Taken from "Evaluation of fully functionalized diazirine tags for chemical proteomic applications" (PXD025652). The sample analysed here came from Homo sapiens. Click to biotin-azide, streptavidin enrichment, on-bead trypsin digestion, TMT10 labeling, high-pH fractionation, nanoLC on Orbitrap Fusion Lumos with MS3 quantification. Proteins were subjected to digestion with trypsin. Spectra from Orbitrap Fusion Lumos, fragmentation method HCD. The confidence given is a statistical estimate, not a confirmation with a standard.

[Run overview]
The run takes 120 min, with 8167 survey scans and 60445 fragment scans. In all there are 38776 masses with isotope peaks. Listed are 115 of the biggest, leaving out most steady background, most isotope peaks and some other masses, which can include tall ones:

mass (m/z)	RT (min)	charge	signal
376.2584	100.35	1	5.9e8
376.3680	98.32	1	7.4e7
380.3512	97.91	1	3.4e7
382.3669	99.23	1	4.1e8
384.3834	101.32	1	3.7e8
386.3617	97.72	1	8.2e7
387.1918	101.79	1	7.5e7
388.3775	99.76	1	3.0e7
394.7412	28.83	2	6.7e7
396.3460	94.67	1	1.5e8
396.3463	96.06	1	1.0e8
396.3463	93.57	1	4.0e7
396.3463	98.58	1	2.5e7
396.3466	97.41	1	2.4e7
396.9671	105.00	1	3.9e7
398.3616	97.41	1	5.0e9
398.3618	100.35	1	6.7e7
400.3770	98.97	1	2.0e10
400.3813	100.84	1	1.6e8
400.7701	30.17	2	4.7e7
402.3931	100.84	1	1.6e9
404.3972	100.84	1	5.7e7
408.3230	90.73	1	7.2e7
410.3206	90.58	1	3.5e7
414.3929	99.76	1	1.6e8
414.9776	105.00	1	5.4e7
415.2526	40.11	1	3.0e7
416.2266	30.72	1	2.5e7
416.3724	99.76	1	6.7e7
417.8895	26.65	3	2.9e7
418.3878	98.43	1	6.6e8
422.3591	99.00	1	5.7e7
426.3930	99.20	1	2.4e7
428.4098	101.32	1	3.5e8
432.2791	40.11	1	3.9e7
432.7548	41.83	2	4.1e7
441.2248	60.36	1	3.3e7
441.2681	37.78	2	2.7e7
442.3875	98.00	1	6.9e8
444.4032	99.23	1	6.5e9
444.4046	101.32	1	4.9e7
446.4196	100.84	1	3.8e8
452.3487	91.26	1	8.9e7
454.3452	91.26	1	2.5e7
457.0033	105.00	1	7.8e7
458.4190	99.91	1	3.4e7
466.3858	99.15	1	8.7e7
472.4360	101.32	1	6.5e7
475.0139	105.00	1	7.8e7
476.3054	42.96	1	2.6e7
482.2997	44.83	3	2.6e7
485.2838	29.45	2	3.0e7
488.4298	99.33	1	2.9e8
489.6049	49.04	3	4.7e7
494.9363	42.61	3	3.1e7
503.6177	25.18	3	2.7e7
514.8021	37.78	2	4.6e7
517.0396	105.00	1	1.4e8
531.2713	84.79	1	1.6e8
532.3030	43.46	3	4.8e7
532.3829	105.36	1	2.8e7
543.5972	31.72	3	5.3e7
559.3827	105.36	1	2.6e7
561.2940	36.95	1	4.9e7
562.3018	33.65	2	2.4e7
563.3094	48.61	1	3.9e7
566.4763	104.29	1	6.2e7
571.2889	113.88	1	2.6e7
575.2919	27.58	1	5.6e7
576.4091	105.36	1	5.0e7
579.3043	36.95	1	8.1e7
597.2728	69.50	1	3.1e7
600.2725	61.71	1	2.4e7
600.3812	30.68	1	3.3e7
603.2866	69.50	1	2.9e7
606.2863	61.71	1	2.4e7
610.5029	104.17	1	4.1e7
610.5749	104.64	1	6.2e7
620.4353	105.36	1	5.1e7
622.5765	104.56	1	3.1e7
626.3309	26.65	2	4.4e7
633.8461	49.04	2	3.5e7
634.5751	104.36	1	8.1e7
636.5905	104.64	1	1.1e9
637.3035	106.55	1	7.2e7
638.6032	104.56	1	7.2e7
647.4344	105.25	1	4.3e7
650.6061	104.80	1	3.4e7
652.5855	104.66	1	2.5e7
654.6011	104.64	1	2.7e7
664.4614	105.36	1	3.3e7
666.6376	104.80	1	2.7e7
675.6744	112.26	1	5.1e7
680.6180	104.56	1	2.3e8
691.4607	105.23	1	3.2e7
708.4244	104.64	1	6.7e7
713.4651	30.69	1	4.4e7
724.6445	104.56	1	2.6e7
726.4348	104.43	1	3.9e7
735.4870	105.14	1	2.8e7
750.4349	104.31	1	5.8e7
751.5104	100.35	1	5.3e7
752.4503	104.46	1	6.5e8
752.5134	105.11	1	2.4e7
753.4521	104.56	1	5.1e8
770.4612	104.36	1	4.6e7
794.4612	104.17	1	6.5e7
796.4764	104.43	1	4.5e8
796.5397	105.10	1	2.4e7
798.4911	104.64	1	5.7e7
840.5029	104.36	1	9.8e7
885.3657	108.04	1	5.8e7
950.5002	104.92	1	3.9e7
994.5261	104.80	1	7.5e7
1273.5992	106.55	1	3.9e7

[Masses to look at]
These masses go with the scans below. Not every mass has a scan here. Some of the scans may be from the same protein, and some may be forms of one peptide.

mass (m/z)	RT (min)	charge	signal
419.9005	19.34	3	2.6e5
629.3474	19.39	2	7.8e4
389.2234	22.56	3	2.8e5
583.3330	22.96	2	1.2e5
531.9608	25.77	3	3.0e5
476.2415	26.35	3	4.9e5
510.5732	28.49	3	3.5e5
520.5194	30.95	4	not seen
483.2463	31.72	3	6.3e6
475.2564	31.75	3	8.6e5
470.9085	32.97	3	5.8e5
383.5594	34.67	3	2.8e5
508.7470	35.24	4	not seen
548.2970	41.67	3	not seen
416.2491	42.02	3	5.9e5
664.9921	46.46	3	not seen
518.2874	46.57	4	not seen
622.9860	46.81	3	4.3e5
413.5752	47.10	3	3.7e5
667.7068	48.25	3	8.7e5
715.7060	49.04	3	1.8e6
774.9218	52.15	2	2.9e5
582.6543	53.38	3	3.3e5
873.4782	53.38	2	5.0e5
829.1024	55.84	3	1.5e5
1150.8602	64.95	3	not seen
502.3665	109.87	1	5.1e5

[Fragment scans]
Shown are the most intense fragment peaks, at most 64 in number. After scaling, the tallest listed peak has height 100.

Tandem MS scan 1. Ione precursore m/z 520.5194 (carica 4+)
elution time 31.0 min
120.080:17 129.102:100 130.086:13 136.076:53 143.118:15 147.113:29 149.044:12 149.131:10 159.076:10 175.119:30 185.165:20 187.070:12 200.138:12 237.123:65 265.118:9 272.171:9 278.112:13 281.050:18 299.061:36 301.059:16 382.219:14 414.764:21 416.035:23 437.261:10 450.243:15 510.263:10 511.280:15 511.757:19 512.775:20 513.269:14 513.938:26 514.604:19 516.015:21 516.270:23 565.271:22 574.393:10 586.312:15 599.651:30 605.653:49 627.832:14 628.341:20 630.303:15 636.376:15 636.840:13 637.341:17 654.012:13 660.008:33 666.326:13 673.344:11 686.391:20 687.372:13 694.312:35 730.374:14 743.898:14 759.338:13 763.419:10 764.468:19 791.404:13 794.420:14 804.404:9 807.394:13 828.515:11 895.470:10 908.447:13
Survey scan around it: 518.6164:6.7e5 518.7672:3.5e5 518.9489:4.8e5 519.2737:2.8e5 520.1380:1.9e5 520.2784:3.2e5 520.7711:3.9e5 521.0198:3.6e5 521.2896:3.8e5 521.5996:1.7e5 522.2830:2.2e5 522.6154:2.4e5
Top candidate: TYNLKKGQTHTLEDFQR
Estimated confidence: firm
Ion assignments: a2 at 237.123, immonium Y at 136.076, y15^3+ at 605.653, y5 at 694.312, y16^3+ at 660.008, y1 at 175.119, prec-17^4+ at 516.270, y4 at 565.271, prec-18^4+ at 516.015, b11^2+ iso1 at 637.341, immonium F at 120.080, b10^2+ at 586.312, y3 at 450.243, y12^2+ at 730.374, y13^2+ at 794.420, b11-18^2+ at 627.832, y6 at 807.394, b11^2+ at 636.840, y7 at 908.447, y11^2+ at 666.326, b2 at 265.118

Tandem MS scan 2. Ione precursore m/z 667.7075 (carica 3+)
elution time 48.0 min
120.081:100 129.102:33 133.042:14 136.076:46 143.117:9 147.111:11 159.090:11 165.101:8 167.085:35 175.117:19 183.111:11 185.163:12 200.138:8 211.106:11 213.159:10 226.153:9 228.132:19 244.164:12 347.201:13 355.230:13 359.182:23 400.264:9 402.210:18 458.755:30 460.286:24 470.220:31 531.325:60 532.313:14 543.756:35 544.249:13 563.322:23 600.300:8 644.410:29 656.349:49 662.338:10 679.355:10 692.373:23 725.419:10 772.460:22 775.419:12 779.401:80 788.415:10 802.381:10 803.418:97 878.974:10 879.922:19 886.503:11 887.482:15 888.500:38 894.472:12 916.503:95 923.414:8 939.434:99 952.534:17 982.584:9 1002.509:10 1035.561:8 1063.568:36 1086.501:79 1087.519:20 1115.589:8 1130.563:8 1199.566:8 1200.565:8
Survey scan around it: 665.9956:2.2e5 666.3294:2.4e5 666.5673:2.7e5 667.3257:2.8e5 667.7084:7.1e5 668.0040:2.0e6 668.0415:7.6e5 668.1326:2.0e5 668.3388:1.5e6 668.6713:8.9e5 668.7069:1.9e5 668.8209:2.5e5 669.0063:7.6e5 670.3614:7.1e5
Top candidate: LNPKTGLIDYNQLALTAR
Estimated confidence: firm
Ion assignments: y5 at 531.325, immonium Y at 136.076, y6 at 644.410, y4 at 460.286, y7 at 772.460, b2 at 228.132, y1 at 175.117, b9 at 952.534, y16^2+ at 887.482, y3 at 347.201, y8 at 886.503, b2-17 at 211.106, b12^2+ at 679.355, y16-17^2+ at 878.974, y3-18^2+ at 165.101, b10 at 1115.589, a2 at 200.138
Likely also present: RPPSAFFLFC[Carbamidomethyl]SEYRPK, charge 3, m/z 668.00; its peaks: y1 at 147.111, y2 at 244.164, y3 at 400.264, y4 at 563.322, b6 at 656.349, y6 at 779.401, b7 at 803.418, b9 at 1063.568, y8 at 1086.501

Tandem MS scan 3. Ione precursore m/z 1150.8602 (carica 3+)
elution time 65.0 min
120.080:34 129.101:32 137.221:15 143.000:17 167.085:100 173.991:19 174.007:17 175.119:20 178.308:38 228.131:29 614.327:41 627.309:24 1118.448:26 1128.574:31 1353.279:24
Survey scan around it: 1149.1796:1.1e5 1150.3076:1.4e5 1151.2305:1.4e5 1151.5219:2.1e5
Top candidate: not identified

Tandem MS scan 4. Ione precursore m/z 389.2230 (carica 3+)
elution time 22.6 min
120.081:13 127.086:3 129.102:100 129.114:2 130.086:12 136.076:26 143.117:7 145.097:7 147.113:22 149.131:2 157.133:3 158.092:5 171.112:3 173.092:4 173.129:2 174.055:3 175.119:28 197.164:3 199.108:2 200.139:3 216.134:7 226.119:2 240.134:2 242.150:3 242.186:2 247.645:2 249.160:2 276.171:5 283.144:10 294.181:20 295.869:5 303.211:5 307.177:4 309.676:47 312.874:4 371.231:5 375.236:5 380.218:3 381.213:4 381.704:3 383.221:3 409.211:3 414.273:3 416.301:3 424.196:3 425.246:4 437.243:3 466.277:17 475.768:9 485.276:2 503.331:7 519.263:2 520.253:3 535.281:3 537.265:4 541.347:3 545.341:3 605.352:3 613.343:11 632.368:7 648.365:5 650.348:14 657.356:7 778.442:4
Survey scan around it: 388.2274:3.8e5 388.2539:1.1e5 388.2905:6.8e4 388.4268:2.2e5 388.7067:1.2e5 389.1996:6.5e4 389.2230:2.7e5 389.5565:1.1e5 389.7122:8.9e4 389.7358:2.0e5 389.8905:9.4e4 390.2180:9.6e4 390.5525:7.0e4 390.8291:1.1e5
Top candidate: SKTAKLQDFK
Estimated confidence: firm
Ion assignments: y1-18 at 129.102, y1 at 147.113, y2 at 294.181, y5 at 650.348, immonium F at 120.081, y1-17 at 130.086, y8^2+ at 475.768, b2 at 216.134, y2-18 at 276.171, y6 at 778.442, y4 at 537.265, y6-17^2+ at 381.213, y7^2+ at 425.246, y3 at 409.211, prec-18^3+ at 383.221, internal TAKL at 414.273, b2-17 at 199.108

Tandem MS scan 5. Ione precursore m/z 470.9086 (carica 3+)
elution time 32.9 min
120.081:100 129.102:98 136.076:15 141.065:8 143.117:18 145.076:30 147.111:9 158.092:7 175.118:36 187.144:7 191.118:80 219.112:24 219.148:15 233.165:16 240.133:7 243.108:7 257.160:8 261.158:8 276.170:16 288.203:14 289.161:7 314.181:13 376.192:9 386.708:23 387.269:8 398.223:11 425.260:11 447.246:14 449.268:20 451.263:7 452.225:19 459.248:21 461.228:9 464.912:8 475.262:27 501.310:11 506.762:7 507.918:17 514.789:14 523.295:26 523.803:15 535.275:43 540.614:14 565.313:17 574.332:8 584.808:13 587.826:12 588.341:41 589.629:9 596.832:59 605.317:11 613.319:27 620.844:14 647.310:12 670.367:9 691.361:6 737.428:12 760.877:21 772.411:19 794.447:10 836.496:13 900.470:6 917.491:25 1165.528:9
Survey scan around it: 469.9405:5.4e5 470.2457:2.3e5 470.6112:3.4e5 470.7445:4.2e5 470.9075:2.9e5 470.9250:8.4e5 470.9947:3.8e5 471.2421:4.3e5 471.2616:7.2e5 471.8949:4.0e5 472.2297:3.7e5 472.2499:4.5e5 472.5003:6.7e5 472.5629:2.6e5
Top candidate: GGAGVGSMTKIYGGR
Estimated confidence: firm
Ion assignments: y10^2+ at 535.275, y1 at 175.118, y12^2+ at 613.319, y4 at 452.225, immonium Y at 136.076, y11^2+ at 584.808, y7 at 794.447, b4 at 243.108, y3 at 289.161, y9^2+ at 506.762, a3 at 158.092

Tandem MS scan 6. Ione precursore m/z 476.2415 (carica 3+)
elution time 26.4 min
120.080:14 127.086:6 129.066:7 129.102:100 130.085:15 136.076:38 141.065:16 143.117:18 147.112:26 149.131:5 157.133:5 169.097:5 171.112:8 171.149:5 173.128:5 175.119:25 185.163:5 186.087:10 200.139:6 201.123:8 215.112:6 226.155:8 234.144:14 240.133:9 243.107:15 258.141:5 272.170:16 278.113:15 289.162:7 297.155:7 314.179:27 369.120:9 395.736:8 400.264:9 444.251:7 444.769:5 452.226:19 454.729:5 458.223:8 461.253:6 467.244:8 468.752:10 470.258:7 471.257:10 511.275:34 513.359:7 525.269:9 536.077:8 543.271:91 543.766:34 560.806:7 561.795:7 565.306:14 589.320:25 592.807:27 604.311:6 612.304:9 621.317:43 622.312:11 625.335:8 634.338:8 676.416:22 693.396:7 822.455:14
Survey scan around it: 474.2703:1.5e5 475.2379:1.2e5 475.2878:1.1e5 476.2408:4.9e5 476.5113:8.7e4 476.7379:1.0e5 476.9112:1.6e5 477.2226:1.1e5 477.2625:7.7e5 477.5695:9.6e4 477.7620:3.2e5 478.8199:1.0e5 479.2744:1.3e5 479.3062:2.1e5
Against scan 5, the neutral mass is about 16.00 Da heavier. Shared peaks include scan 5's b4, y1, y3 and y4. Shifted by that mass, divided by the ion's charge: scan 5's y10^2+ to 543.271, y11^2+ to 592.807, y12^2+ to 621.317.
Top candidate: GGAGVGSM[Oxidation]TKIYGGR
Estimated confidence: firm
Ion assignments: y10^2+ at 543.271, y12^2+ at 621.317, immonium Y at 136.076, y10-64^2+ at 511.275, y11^2+ at 592.807, y12-64^2+ at 589.320, y1 at 175.119, y4 at 452.226, b4 at 243.107, internal YGG at 278.113, y5 at 565.306, b3 at 186.087, y12-18^2+ at 612.304, y11-64^2+ at 560.806, y6 at 693.396, y3 at 289.162, y2-17 at 215.112

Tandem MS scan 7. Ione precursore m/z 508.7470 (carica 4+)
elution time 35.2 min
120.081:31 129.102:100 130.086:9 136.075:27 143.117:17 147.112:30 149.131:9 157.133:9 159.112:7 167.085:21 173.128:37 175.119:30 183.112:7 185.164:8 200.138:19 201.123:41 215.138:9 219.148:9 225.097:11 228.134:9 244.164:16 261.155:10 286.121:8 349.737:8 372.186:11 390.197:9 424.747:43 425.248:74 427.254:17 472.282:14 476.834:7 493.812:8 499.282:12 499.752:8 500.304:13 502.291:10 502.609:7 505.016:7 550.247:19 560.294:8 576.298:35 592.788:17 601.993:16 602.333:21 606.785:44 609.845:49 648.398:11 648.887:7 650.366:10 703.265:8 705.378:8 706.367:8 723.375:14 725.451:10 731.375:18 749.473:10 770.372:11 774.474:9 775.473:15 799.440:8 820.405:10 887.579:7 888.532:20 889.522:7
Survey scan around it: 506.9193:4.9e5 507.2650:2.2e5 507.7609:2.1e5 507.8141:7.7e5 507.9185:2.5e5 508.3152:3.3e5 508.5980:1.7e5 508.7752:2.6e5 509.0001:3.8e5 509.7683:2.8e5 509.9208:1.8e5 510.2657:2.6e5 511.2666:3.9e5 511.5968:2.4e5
Top candidate: SHYEEGPGKNLPFSVENK
Estimated confidence: firm
Ion assignments: y1-18 at 129.102, b11^2+ at 606.785, y5 at 576.298, immonium F at 120.081, y1 at 147.112, immonium Y at 136.075, b10^2+ at 550.247, y3-18 at 372.186, b2 at 225.097, y2 at 261.155, y1-17 at 130.086, y3 at 390.197, b6 at 703.265

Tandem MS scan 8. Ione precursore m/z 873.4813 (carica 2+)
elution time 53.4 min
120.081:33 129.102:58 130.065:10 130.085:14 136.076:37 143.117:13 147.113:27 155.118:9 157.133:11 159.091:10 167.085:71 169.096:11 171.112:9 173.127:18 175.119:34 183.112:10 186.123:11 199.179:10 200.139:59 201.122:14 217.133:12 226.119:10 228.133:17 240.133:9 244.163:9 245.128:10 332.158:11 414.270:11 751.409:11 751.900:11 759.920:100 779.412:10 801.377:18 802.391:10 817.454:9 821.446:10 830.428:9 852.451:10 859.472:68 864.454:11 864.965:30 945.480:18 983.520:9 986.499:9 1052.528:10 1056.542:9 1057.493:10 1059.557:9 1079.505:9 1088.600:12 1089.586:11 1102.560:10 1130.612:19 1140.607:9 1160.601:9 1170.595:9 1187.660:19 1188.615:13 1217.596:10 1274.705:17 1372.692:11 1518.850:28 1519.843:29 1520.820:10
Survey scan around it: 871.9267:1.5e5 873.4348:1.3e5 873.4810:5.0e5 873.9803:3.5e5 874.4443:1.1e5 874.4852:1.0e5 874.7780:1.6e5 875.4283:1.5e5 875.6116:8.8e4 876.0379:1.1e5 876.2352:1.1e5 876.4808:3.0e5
Top candidate: NLPFSVENKWSLLAK
Estimated confidence: good
Ion assignments: y13^2+ at 759.920, a2 at 200.139, y1-18 at 129.102, immonium F at 120.081, prec-17^2+ at 864.965, y13 iso1 at 1519.843, y13 at 1518.850, y1 at 147.113, y10 at 1187.660, y11 at 1274.705, b2 at 228.133, y1-17 at 130.085, y2-17 at 201.122, y9 at 1088.600, y13-17^2+ at 751.409, internal PFS at 332.158, immonium W at 159.091

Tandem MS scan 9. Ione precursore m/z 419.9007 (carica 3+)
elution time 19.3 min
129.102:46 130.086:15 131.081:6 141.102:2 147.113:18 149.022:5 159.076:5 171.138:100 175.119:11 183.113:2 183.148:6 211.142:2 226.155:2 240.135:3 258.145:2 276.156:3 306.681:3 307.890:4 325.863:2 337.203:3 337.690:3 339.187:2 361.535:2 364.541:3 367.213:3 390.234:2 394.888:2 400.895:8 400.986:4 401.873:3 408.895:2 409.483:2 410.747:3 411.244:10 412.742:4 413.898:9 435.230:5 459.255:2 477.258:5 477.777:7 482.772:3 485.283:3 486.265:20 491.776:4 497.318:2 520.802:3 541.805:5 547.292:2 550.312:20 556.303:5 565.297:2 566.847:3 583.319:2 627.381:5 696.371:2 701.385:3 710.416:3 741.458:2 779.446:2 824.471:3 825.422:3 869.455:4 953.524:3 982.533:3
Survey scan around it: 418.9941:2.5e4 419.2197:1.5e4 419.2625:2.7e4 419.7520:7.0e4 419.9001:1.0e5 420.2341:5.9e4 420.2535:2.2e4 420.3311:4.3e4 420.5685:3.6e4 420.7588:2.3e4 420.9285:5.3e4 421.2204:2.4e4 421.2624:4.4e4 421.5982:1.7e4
Top candidate: GTKNRPGSALEK
Estimated confidence: firm
Ion assignments: y1-18 at 129.102, y10^2+ at 550.312, y9^2+ at 486.265, y1 at 147.113, y1-17 at 130.086, prec-18^3+ at 413.898, y11^3+ at 400.895, a2 at 131.081, y9-18^2+ at 477.258, b11^2+ at 556.303, y10-17^2+ at 541.805, b9^2+ at 435.230, b2 at 159.076, b10^2+ at 491.776, b9 at 869.455, y2 at 276.156, y7 at 701.385, y10^3+ at 367.213, b10 at 982.533, y9-18 at 953.524, b10-18^2+ at 482.772, b11-18^2+ at 547.292, y2-18 at 258.145

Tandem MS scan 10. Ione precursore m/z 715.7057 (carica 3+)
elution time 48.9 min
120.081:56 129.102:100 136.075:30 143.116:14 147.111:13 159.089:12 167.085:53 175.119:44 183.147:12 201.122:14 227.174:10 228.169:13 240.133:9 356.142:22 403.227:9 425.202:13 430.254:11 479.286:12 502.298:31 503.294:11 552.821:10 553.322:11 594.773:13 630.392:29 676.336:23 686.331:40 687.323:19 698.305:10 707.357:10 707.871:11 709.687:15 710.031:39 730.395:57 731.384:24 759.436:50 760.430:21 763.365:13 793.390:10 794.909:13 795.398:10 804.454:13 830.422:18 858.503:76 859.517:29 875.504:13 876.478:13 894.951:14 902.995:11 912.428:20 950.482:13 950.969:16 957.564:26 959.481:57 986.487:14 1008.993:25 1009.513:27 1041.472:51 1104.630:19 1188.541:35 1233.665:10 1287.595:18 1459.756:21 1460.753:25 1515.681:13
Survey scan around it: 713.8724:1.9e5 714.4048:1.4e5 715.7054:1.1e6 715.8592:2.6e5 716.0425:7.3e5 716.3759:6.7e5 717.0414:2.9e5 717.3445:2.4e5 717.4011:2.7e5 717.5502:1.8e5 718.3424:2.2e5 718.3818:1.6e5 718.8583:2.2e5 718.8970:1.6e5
Top candidate: KVEEAEPEEFVVEKVLDR
Estimated confidence: firm
Ion assignments: y7 at 858.503, y12^2+ at 730.395, y16^2+ at 959.481, immonium F at 120.081, b9 at 1041.472, y6 at 759.436, y1 at 175.119, b6 at 686.331, prec-17^3+ at 710.031, b10 at 1188.541, y4 at 502.298, y5 at 630.392, y8 at 957.564, y17^2+ at 1008.993, y12 iso1 at 1460.753, internal EPE at 356.142, y12 at 1459.756, b8 at 912.428, y9 at 1104.630, b11 at 1287.595, y14^2+ at 830.422, y16-17^2+ at 950.969, prec-18^3+ at 709.687, y15^2+ at 894.951, b10^2+ at 594.773, y16-18^2+ at 950.482, y13^2+ at 794.909, b2 at 228.169, y8^2+ at 479.286, y9^2+ iso1 at 553.322, y10 at 1233.665, y9^2+ at 552.821, y3 at 403.227

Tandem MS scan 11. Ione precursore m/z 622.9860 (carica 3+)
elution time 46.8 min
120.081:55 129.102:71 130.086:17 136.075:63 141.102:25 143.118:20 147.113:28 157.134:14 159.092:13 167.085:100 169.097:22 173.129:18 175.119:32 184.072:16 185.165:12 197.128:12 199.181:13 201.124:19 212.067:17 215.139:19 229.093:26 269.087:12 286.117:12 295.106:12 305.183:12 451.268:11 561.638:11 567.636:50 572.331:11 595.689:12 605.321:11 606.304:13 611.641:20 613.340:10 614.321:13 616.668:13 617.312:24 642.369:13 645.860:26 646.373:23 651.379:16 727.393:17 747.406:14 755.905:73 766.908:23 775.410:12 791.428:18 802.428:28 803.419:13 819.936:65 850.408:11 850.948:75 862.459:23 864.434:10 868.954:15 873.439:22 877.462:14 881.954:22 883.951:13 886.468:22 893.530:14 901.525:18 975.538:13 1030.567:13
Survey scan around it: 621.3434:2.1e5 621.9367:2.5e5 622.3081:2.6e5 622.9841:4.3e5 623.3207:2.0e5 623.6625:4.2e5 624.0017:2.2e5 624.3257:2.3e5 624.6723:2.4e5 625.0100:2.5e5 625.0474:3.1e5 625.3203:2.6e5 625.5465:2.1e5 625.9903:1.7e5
Top candidate: NNGAGYFLEHLAFKGTK
Estimated confidence: firm
Ion assignments: y13^2+ at 755.905, y1-18 at 129.102, y15^2+ at 819.936, immonium Y at 136.075, immonium F at 120.081, y1 at 147.113, b2 at 229.093, y11^2+ at 645.860, prec-17^3+ at 617.312, y14^2+ at 791.428, y8 at 901.525, y12^2+ at 727.393, y1-17 at 130.086, b2-17 at 212.067, y6 at 651.379, y9 at 1030.567, b3 at 286.117, y3 at 305.183, b3-17 at 269.087, y8^2+ at 451.268, y10^2+ at 572.331

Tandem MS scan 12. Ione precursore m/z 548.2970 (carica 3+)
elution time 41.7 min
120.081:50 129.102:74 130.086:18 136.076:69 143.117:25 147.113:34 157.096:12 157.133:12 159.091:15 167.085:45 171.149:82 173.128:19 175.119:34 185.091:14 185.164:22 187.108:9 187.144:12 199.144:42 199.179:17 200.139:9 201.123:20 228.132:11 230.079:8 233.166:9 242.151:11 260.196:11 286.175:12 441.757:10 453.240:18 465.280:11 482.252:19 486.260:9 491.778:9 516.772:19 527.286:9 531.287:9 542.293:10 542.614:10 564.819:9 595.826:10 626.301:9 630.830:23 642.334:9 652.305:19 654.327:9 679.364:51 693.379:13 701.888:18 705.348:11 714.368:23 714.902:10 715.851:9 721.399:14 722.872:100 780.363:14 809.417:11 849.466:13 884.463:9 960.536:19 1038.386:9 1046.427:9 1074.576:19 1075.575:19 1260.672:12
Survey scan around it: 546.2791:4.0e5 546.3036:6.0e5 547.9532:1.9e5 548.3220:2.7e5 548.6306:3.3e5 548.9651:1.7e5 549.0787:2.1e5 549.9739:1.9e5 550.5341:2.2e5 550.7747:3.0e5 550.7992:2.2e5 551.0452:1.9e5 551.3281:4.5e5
Top candidate: VVSPWNSEDAKGLIK
Estimated confidence: firm
Ion assignments: y13^2+ at 722.872, a2 at 171.149, y1-18 at 129.102, y12^2+ at 679.364, b2 at 199.144, y1 at 147.113, y13-17^2+ at 714.368, y11^2+ at 630.830, y13^3+ at 482.252, y10 iso1 at 1075.575, y10 at 1074.576, y9 at 960.536, y1-17 at 130.086, y12^3+ at 453.240, immonium W at 159.091, y11 at 1260.672, y3^2+ at 187.144, b3 at 286.175, y2 at 260.196, prec-18^3+ at 542.293, prec-17^3+ at 542.614

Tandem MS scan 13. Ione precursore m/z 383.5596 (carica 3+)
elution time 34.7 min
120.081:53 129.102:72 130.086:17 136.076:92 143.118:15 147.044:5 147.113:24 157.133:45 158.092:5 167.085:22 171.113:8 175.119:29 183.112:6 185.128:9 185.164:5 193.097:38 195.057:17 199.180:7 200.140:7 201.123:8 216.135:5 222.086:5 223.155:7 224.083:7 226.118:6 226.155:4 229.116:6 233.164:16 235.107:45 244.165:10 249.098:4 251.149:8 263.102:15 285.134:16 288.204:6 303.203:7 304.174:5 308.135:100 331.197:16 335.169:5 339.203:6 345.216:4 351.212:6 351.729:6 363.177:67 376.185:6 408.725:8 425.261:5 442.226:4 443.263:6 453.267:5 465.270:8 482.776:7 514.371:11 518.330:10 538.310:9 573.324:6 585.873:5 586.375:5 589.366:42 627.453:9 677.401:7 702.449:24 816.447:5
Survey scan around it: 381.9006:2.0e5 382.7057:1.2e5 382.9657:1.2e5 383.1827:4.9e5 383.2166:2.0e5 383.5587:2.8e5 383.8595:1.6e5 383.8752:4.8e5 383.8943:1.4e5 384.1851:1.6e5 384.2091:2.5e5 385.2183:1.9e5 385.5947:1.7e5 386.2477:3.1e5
Top candidate: ALDFIASKGVK
Estimated confidence: firm
Ion assignments: y1-18 at 129.102, immonium F at 120.081, a2 at 157.133, y6 at 589.366, y7 at 702.449, y1 at 147.113, y1-17 at 130.086, y5 at 518.330, b2 at 185.128, y3 at 303.203, y9^2+ at 482.776, internal LDF at 376.185, y7^2+ at 351.729, y8^2+ at 425.261

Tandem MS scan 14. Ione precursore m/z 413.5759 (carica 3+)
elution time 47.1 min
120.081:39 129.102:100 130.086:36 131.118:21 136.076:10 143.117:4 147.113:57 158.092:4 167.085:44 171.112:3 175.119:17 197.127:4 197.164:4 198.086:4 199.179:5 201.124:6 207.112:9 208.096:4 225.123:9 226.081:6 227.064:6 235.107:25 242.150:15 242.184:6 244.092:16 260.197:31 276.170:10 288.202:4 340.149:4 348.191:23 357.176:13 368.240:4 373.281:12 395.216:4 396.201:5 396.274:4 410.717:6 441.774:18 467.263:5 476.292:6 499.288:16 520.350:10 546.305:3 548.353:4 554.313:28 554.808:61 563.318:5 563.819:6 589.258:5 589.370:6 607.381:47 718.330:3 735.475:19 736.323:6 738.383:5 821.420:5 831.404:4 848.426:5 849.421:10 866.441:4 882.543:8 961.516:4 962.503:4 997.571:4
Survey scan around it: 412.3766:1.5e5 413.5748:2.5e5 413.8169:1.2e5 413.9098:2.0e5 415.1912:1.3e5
Top candidate: LQDFKSFLLK
Estimated confidence: firm
Ion assignments: y1-18 at 129.102, y9-17^2+ at 554.808, y1 at 147.113, y5 at 607.381, immonium F at 120.081, y1-17 at 130.086, y2 at 260.197, y9-18^2+ at 554.313, internal SF at 235.107, internal SFL at 348.191, y6 at 735.475, y7^2+ at 441.774, y8^2+ at 499.288, internal QD at 244.092, b2 at 242.150, b3 at 357.176, y3 at 373.281, b7-17 at 849.421, internal FK at 276.170, y4 at 520.350, internal SF-28 at 207.112, b2-17 at 225.123, y7 at 882.543, y2-18 at 242.184, y5-18 at 589.370, y9^2+ iso1 at 563.819, b7-18 at 848.426, y9^2+ at 563.318, b8-17 at 962.503, y6^2+ at 368.240, b3-17 at 340.149, b8-18 at 961.516, b7 at 866.441, y8 at 997.571

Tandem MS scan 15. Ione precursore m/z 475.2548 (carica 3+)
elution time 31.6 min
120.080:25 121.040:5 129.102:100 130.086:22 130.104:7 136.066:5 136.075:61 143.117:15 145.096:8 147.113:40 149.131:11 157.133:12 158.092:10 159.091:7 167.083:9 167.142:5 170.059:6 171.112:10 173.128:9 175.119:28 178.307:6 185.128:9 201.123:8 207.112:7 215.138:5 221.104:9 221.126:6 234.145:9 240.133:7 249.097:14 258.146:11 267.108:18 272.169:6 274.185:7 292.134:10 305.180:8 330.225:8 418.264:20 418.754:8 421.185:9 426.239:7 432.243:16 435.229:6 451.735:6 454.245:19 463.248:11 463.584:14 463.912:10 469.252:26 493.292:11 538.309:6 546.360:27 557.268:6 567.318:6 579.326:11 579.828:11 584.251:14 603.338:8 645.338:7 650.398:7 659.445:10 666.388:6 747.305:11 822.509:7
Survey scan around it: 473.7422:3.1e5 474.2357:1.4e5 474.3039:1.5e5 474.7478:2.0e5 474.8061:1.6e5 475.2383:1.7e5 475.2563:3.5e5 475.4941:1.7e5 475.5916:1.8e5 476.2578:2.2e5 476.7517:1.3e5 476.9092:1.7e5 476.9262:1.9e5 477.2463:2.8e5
Top candidate: EHTAYYIKALSK
Estimated confidence: firm
Ion assignments: y1-18 at 129.102, immonium Y at 136.075, y1 at 147.113, y5 at 546.360, prec-18^3+ at 469.252, y1-17 at 130.086, y4 at 418.264, b2 at 267.108, y11^3+ at 432.243, b2-18 at 249.097, b5-18 at 584.251, y10^2+ iso1 at 579.828, b6-18 at 747.305, y8^2+ at 493.292, y10^2+ at 579.326, y6 at 659.445, b4-18 at 421.185, y2 at 234.145, y4-17^2+ at 201.123, y6^2+ at 330.225, y1-18 iso1 at 130.104, y7 at 822.509

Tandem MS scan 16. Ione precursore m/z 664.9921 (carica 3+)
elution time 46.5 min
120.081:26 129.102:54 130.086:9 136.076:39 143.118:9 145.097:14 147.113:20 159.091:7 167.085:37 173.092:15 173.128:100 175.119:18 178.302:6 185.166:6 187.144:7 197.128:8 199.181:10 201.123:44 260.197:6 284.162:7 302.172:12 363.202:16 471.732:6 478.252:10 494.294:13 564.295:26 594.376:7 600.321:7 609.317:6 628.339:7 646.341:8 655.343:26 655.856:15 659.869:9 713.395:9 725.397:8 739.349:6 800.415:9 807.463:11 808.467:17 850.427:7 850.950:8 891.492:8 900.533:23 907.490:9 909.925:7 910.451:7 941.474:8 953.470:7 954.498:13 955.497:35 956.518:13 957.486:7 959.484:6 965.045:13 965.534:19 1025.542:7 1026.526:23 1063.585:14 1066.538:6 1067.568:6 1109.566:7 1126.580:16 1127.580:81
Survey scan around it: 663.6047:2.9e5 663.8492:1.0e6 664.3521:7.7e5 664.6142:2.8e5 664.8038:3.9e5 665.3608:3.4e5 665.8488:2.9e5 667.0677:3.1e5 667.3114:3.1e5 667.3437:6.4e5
Top candidate: KLEYTIC[Carbamidomethyl]ETEPEQPVR via the M+1 peak
Estimated confidence: tentative
Ion assignments: immonium Y at 136.076, y8 at 955.497, y1 at 175.119, y6^2+ at 363.202, y8^2+ at 478.252, y6 at 725.397, y5 at 628.339, y9-18 at 1066.538

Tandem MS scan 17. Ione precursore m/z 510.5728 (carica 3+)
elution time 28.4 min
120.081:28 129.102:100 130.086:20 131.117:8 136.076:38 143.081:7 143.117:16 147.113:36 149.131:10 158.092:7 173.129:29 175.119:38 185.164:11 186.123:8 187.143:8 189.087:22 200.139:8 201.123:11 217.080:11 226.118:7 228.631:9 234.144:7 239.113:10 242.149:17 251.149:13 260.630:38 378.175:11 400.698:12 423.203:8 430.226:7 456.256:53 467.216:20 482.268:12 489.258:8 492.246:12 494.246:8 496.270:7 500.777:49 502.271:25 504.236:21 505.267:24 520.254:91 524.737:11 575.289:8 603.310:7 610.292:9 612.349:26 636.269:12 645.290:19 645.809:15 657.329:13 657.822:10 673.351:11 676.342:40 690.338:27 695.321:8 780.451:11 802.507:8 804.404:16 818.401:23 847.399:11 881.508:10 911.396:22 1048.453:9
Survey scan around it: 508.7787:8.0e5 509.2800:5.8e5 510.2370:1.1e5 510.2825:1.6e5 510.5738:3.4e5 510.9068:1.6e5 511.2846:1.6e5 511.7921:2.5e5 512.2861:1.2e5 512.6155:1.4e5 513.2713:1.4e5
Top candidate: SEGKSM[Oxidation]FAGVPTM[Oxidation]R
Estimated confidence: firm
Ion assignments: y4 at 520.254, y4-64 at 456.256, y6 at 676.342, y4^2+ at 260.630, y1 at 175.119, immonium F at 120.081, y6-64 at 612.349, b9 at 911.396, a2 at 189.087, y12^2+ at 657.329, b6 at 636.269, b2 at 217.080, b9-64 at 847.399, y4-64^2+ at 228.631, y3 at 423.203, y1-17 at 158.092

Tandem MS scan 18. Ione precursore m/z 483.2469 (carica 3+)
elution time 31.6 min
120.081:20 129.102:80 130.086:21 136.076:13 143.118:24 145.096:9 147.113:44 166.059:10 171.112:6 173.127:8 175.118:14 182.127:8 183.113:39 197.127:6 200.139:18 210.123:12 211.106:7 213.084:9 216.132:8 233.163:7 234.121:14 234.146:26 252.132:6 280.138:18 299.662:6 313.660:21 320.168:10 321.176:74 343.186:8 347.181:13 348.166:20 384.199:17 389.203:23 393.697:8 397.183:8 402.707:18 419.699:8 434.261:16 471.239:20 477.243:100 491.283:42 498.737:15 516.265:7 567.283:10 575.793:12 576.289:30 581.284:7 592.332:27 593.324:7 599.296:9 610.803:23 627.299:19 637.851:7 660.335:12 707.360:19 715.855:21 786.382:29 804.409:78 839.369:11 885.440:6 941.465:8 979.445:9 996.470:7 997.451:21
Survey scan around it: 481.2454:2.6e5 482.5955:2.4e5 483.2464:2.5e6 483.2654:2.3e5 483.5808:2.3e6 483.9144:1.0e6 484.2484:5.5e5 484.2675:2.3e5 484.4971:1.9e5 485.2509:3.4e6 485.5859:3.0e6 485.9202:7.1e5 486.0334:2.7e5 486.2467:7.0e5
Top candidate: QVVESVGNQM[Oxidation]GVGK
Estimated confidence: fair
Ion assignments: prec-18^3+ at 477.243, y1-18 at 129.102, y1 at 147.113, y12^2+ at 610.803, y1-17 at 130.086, a2 at 200.139, y13^2+ at 660.335, b2-18 at 210.123, b9 at 941.465, b2-17 at 211.106

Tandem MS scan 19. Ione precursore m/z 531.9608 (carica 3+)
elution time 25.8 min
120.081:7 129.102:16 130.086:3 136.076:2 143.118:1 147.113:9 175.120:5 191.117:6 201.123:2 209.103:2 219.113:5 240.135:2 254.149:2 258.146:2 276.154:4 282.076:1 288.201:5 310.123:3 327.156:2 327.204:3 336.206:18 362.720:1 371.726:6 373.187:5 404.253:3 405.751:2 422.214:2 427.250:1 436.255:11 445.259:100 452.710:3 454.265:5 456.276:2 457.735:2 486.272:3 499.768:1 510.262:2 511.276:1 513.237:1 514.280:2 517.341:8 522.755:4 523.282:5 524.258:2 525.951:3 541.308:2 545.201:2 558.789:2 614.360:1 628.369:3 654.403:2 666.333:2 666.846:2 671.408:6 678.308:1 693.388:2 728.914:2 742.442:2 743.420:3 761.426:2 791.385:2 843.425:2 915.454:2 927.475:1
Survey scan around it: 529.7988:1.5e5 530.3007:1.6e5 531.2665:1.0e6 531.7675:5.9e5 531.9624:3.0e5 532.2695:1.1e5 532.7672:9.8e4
Top candidate: HADIVTTTTHKTLR
Estimated confidence: good
Ion assignments: y4 at 517.341, y2 at 288.201, b4^2+ at 219.113, y1 at 175.120, y13^3+ at 486.272, prec-18^3+ at 525.951, y12^2+ at 693.388, b2 at 209.103, y13^2+ at 728.914, y5 at 654.403

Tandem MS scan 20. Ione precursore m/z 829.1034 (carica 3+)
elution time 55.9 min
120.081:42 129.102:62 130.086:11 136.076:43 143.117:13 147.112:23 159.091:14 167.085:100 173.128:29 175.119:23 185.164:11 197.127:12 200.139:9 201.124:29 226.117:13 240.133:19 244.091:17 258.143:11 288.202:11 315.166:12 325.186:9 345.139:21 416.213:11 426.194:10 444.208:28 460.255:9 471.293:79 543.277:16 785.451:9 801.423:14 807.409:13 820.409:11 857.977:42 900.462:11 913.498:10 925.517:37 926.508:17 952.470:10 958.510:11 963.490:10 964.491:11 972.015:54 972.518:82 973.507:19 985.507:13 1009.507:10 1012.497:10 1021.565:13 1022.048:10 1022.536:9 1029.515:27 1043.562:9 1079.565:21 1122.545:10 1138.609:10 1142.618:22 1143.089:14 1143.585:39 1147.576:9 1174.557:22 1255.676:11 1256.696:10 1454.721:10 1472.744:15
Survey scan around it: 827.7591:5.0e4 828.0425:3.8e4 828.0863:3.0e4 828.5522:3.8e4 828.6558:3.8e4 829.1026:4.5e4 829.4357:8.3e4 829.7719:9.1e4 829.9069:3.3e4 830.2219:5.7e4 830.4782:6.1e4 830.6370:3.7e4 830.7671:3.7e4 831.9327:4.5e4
Top candidate: VTGADVPMPYAKILEDNSIPQVK
Estimated confidence: firm
Ion assignments: y17^2+ iso1 at 972.518, y4 at 471.293, y1-18 at 129.102, y17^2+ at 972.015, immonium Y at 136.076, y15^2+ at 857.977, a2 at 173.128, b2 at 201.124, b5 at 444.208, y9 at 1029.515, y1 at 147.112, y10 at 1142.618, internal TGAD at 345.139, b3-18 at 240.133, internal GAD at 244.091, b6 at 543.277, y21^2+ at 1143.089, y18^2+ at 1021.565, internal NSI at 315.166, a5 at 416.213, y1-17 at 130.086, b3 at 258.143, y11 at 1255.676, y8 at 900.462, y9-17 at 1012.497, b5-18 at 426.194, y17-17^2+ at 963.490, internal PQV at 325.186, internal PYAK at 460.255, y7 at 785.451

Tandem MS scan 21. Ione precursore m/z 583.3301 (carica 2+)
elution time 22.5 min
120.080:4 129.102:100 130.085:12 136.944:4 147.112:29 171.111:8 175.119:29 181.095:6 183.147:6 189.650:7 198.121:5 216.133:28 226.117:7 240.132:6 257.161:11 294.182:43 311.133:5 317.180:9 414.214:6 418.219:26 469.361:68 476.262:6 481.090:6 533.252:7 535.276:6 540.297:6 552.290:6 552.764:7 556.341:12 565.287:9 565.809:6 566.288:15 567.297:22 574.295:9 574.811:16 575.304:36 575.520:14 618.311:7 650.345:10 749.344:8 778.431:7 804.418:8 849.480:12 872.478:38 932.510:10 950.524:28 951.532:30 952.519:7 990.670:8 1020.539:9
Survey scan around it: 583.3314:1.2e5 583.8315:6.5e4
The same neutral mass as scan 4, in a different charge state and at about the same time. Recurring here: that scan's b2, y1, y2 and y5.
Top candidate: SKTAKLQDFK
Estimated confidence: firm
Ion assignments: y1-18 at 129.102, y2 at 294.182, b8 at 872.478, y8 iso1 at 951.532, y1 at 147.112, b2 at 216.133, y8 at 950.524, prec-17^2+ at 574.811, y7 at 849.480, y1-17 at 130.085, y5 at 650.345, y8-18 at 932.510, b3 at 317.180, b2-18 at 198.121, immonium F at 120.080

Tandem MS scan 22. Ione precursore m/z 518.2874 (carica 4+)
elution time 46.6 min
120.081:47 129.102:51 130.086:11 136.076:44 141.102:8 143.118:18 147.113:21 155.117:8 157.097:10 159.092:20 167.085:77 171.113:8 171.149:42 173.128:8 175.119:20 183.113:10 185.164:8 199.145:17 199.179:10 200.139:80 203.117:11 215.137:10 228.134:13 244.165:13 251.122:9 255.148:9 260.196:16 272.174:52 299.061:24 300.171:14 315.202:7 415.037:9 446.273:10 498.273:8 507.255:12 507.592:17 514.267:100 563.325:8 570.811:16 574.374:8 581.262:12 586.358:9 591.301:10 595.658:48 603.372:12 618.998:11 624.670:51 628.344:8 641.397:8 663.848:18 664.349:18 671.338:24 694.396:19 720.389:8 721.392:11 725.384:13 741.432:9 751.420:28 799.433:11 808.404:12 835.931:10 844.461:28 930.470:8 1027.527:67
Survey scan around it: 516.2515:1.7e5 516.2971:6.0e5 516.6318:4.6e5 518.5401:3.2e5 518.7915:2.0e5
Compared with scan 12, this peptide measures about 427.25 Da heavier. Shared peaks include that scan's b2. Shifted by that mass, divided by the ion's charge: that scan's y1 to 574.374 (y5 here), y11^2+ to 844.461 (y15^2+ here), y12^3+ to 595.658 (y16^3+ here), y13^3+ to 624.670 (y17^3+ here).
Top candidate: VVSPWNSEDAKGLIKSAIR
Estimated confidence: firm
Ion assignments: y17^3+ at 624.670, y16^3+ at 595.658, a2 at 171.149, y14^2+ at 751.420, y15^2+ at 844.461, y1 at 175.119, immonium W at 159.092, y13^2+ at 694.396, b2 at 199.145, y4 at 446.273, y11^2+ at 586.358, y5 at 574.374
Likely also present: NIWIPMKPYYTK, charge 3, m/z 518.61; its peaks: y1 at 147.113, b2 at 228.134, y5 at 671.338, y6 at 799.433, y7 at 930.470, y8 at 1027.527

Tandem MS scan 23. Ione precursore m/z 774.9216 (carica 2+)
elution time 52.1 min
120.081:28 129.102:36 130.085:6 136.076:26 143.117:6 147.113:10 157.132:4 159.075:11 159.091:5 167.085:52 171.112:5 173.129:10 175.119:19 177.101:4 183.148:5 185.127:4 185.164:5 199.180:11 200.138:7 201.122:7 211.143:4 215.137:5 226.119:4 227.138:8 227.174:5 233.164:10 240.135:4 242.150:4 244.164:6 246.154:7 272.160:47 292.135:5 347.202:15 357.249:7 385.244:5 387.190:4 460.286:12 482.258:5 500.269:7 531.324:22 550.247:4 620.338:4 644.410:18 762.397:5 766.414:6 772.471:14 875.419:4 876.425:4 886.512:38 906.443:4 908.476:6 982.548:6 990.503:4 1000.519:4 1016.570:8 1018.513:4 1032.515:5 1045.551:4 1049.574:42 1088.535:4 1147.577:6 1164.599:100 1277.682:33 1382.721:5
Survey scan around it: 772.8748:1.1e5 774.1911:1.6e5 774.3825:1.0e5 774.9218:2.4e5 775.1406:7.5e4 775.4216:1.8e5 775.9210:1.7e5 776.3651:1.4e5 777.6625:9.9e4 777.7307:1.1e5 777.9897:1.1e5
Against scan 2, the neutral mass is about 452.27 Da lighter. Recurring here: scan 2's y1, y3, y4, y5, y6, y7 and y8. Moved by the same mass: scan 2's b9 to 500.269 (b5 here).
Top candidate: TGLIDYNQLALTAR
Estimated confidence: firm
Ion assignments: y10 at 1164.599, b3 at 272.160, y9 at 1049.574, y8 at 886.512, y11 at 1277.682, immonium Y at 136.076, y5 at 531.324, y1 at 175.119, y6 at 644.410, y3 at 347.202, y7 at 772.471, y4 at 460.286, internal LI-28 at 199.180, b2 at 159.075, b5 at 500.269, a4 at 357.249, y2 at 246.154, internal GL-28 at 143.117, y10-17 at 1147.577, a3 at 244.164, prec-17^2+ at 766.414, internal GL at 171.112, b4 at 385.244, b5-18 at 482.258, internal LT at 215.137, internal LI at 227.174, internal QL at 242.150, b9-18 at 1000.519, b9 at 1018.513, internal LA-28 at 157.132, internal LA at 185.127

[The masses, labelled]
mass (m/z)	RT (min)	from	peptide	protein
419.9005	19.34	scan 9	GTKNRPGSALEK	UQCRC1
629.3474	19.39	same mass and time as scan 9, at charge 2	GTKNRPGSALEK	UQCRC1
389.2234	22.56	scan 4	SKTAKLQDFK	SHMT2
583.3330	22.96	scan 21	SKTAKLQDFK	SHMT2
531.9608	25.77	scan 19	HADIVTTTTHKTLR	SHMT2
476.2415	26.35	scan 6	GGAGVGSM[Oxidation]TKIYGGR	RPS19
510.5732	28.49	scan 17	SEGKSM[Oxidation]FAGVPTM[Oxidation]R	SURF4
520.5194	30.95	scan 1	TYNLKKGQTHTLEDFQR	HSD17B10
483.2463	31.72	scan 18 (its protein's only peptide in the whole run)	QVVESVGNQM[Oxidation]GVGK (uncertain)	RIOK2, if the peptide is right (rests on one peptide)
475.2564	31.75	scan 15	EHTAYYIKALSK	UQCRC1
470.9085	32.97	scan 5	GGAGVGSMTKIYGGR	RPS19
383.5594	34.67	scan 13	ALDFIASKGVK	ACTN1 (or a close relative)
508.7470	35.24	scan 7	SHYEEGPGKNLPFSVENK	COX7C
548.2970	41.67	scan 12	VVSPWNSEDAKGLIK	PDHB
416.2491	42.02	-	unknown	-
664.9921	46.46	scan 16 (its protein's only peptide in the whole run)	KLEYTIC[Carbamidomethyl]ETEPEQPVR via the M+1 peak (only a guess)	MGA, if the peptide is right (rests on one peptide)
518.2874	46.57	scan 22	VVSPWNSEDAKGLIKSAIR	PDHB
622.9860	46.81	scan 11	NNGAGYFLEHLAFKGTK	UQCRC1
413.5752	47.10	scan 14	LQDFKSFLLK	SHMT2
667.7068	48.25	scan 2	LNPKTGLIDYNQLALTAR	SHMT2
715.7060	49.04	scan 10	KVEEAEPEEFVVEKVLDR	CBX3
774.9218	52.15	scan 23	TGLIDYNQLALTAR	SHMT2
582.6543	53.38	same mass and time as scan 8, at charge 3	NLPFSVENKWSLLAK	COX7C
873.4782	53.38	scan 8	NLPFSVENKWSLLAK	COX7C
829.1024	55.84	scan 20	VTGADVPMPYAKILEDNSIPQVK	PDHB
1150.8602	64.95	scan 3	unknown	-
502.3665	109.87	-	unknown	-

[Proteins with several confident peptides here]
- Scans 2, 4, 14, 19, 21 and 23: 5 peptides of Serine hydroxymethyltransferase, mitochondrial (SHMT2, P34897). These scans cover residues 197-214, 270-283 and 460-474 of its 504 residues.
- Scans 7 and 8: 2 peptides of Cytochrome c oxidase subunit 7C, mitochondrial (COX7C, P15954). These scans cover residues 17-40 of its 63 residues.
- Scans 9, 11 and 15: 3 peptides of Cytochrome b-c1 complex subunit 1, mitochondrial (UQCRC1, P31930). These scans cover residues 86-111 and 127-138 of its 480 residues.
- Scans 12, 20 and 22: 3 peptides of Pyruvate dehydrogenase E1 component subunit beta, mitochondrial (PDHB, P11177). These scans cover residues 174-192 and 325-347 of its 359 residues.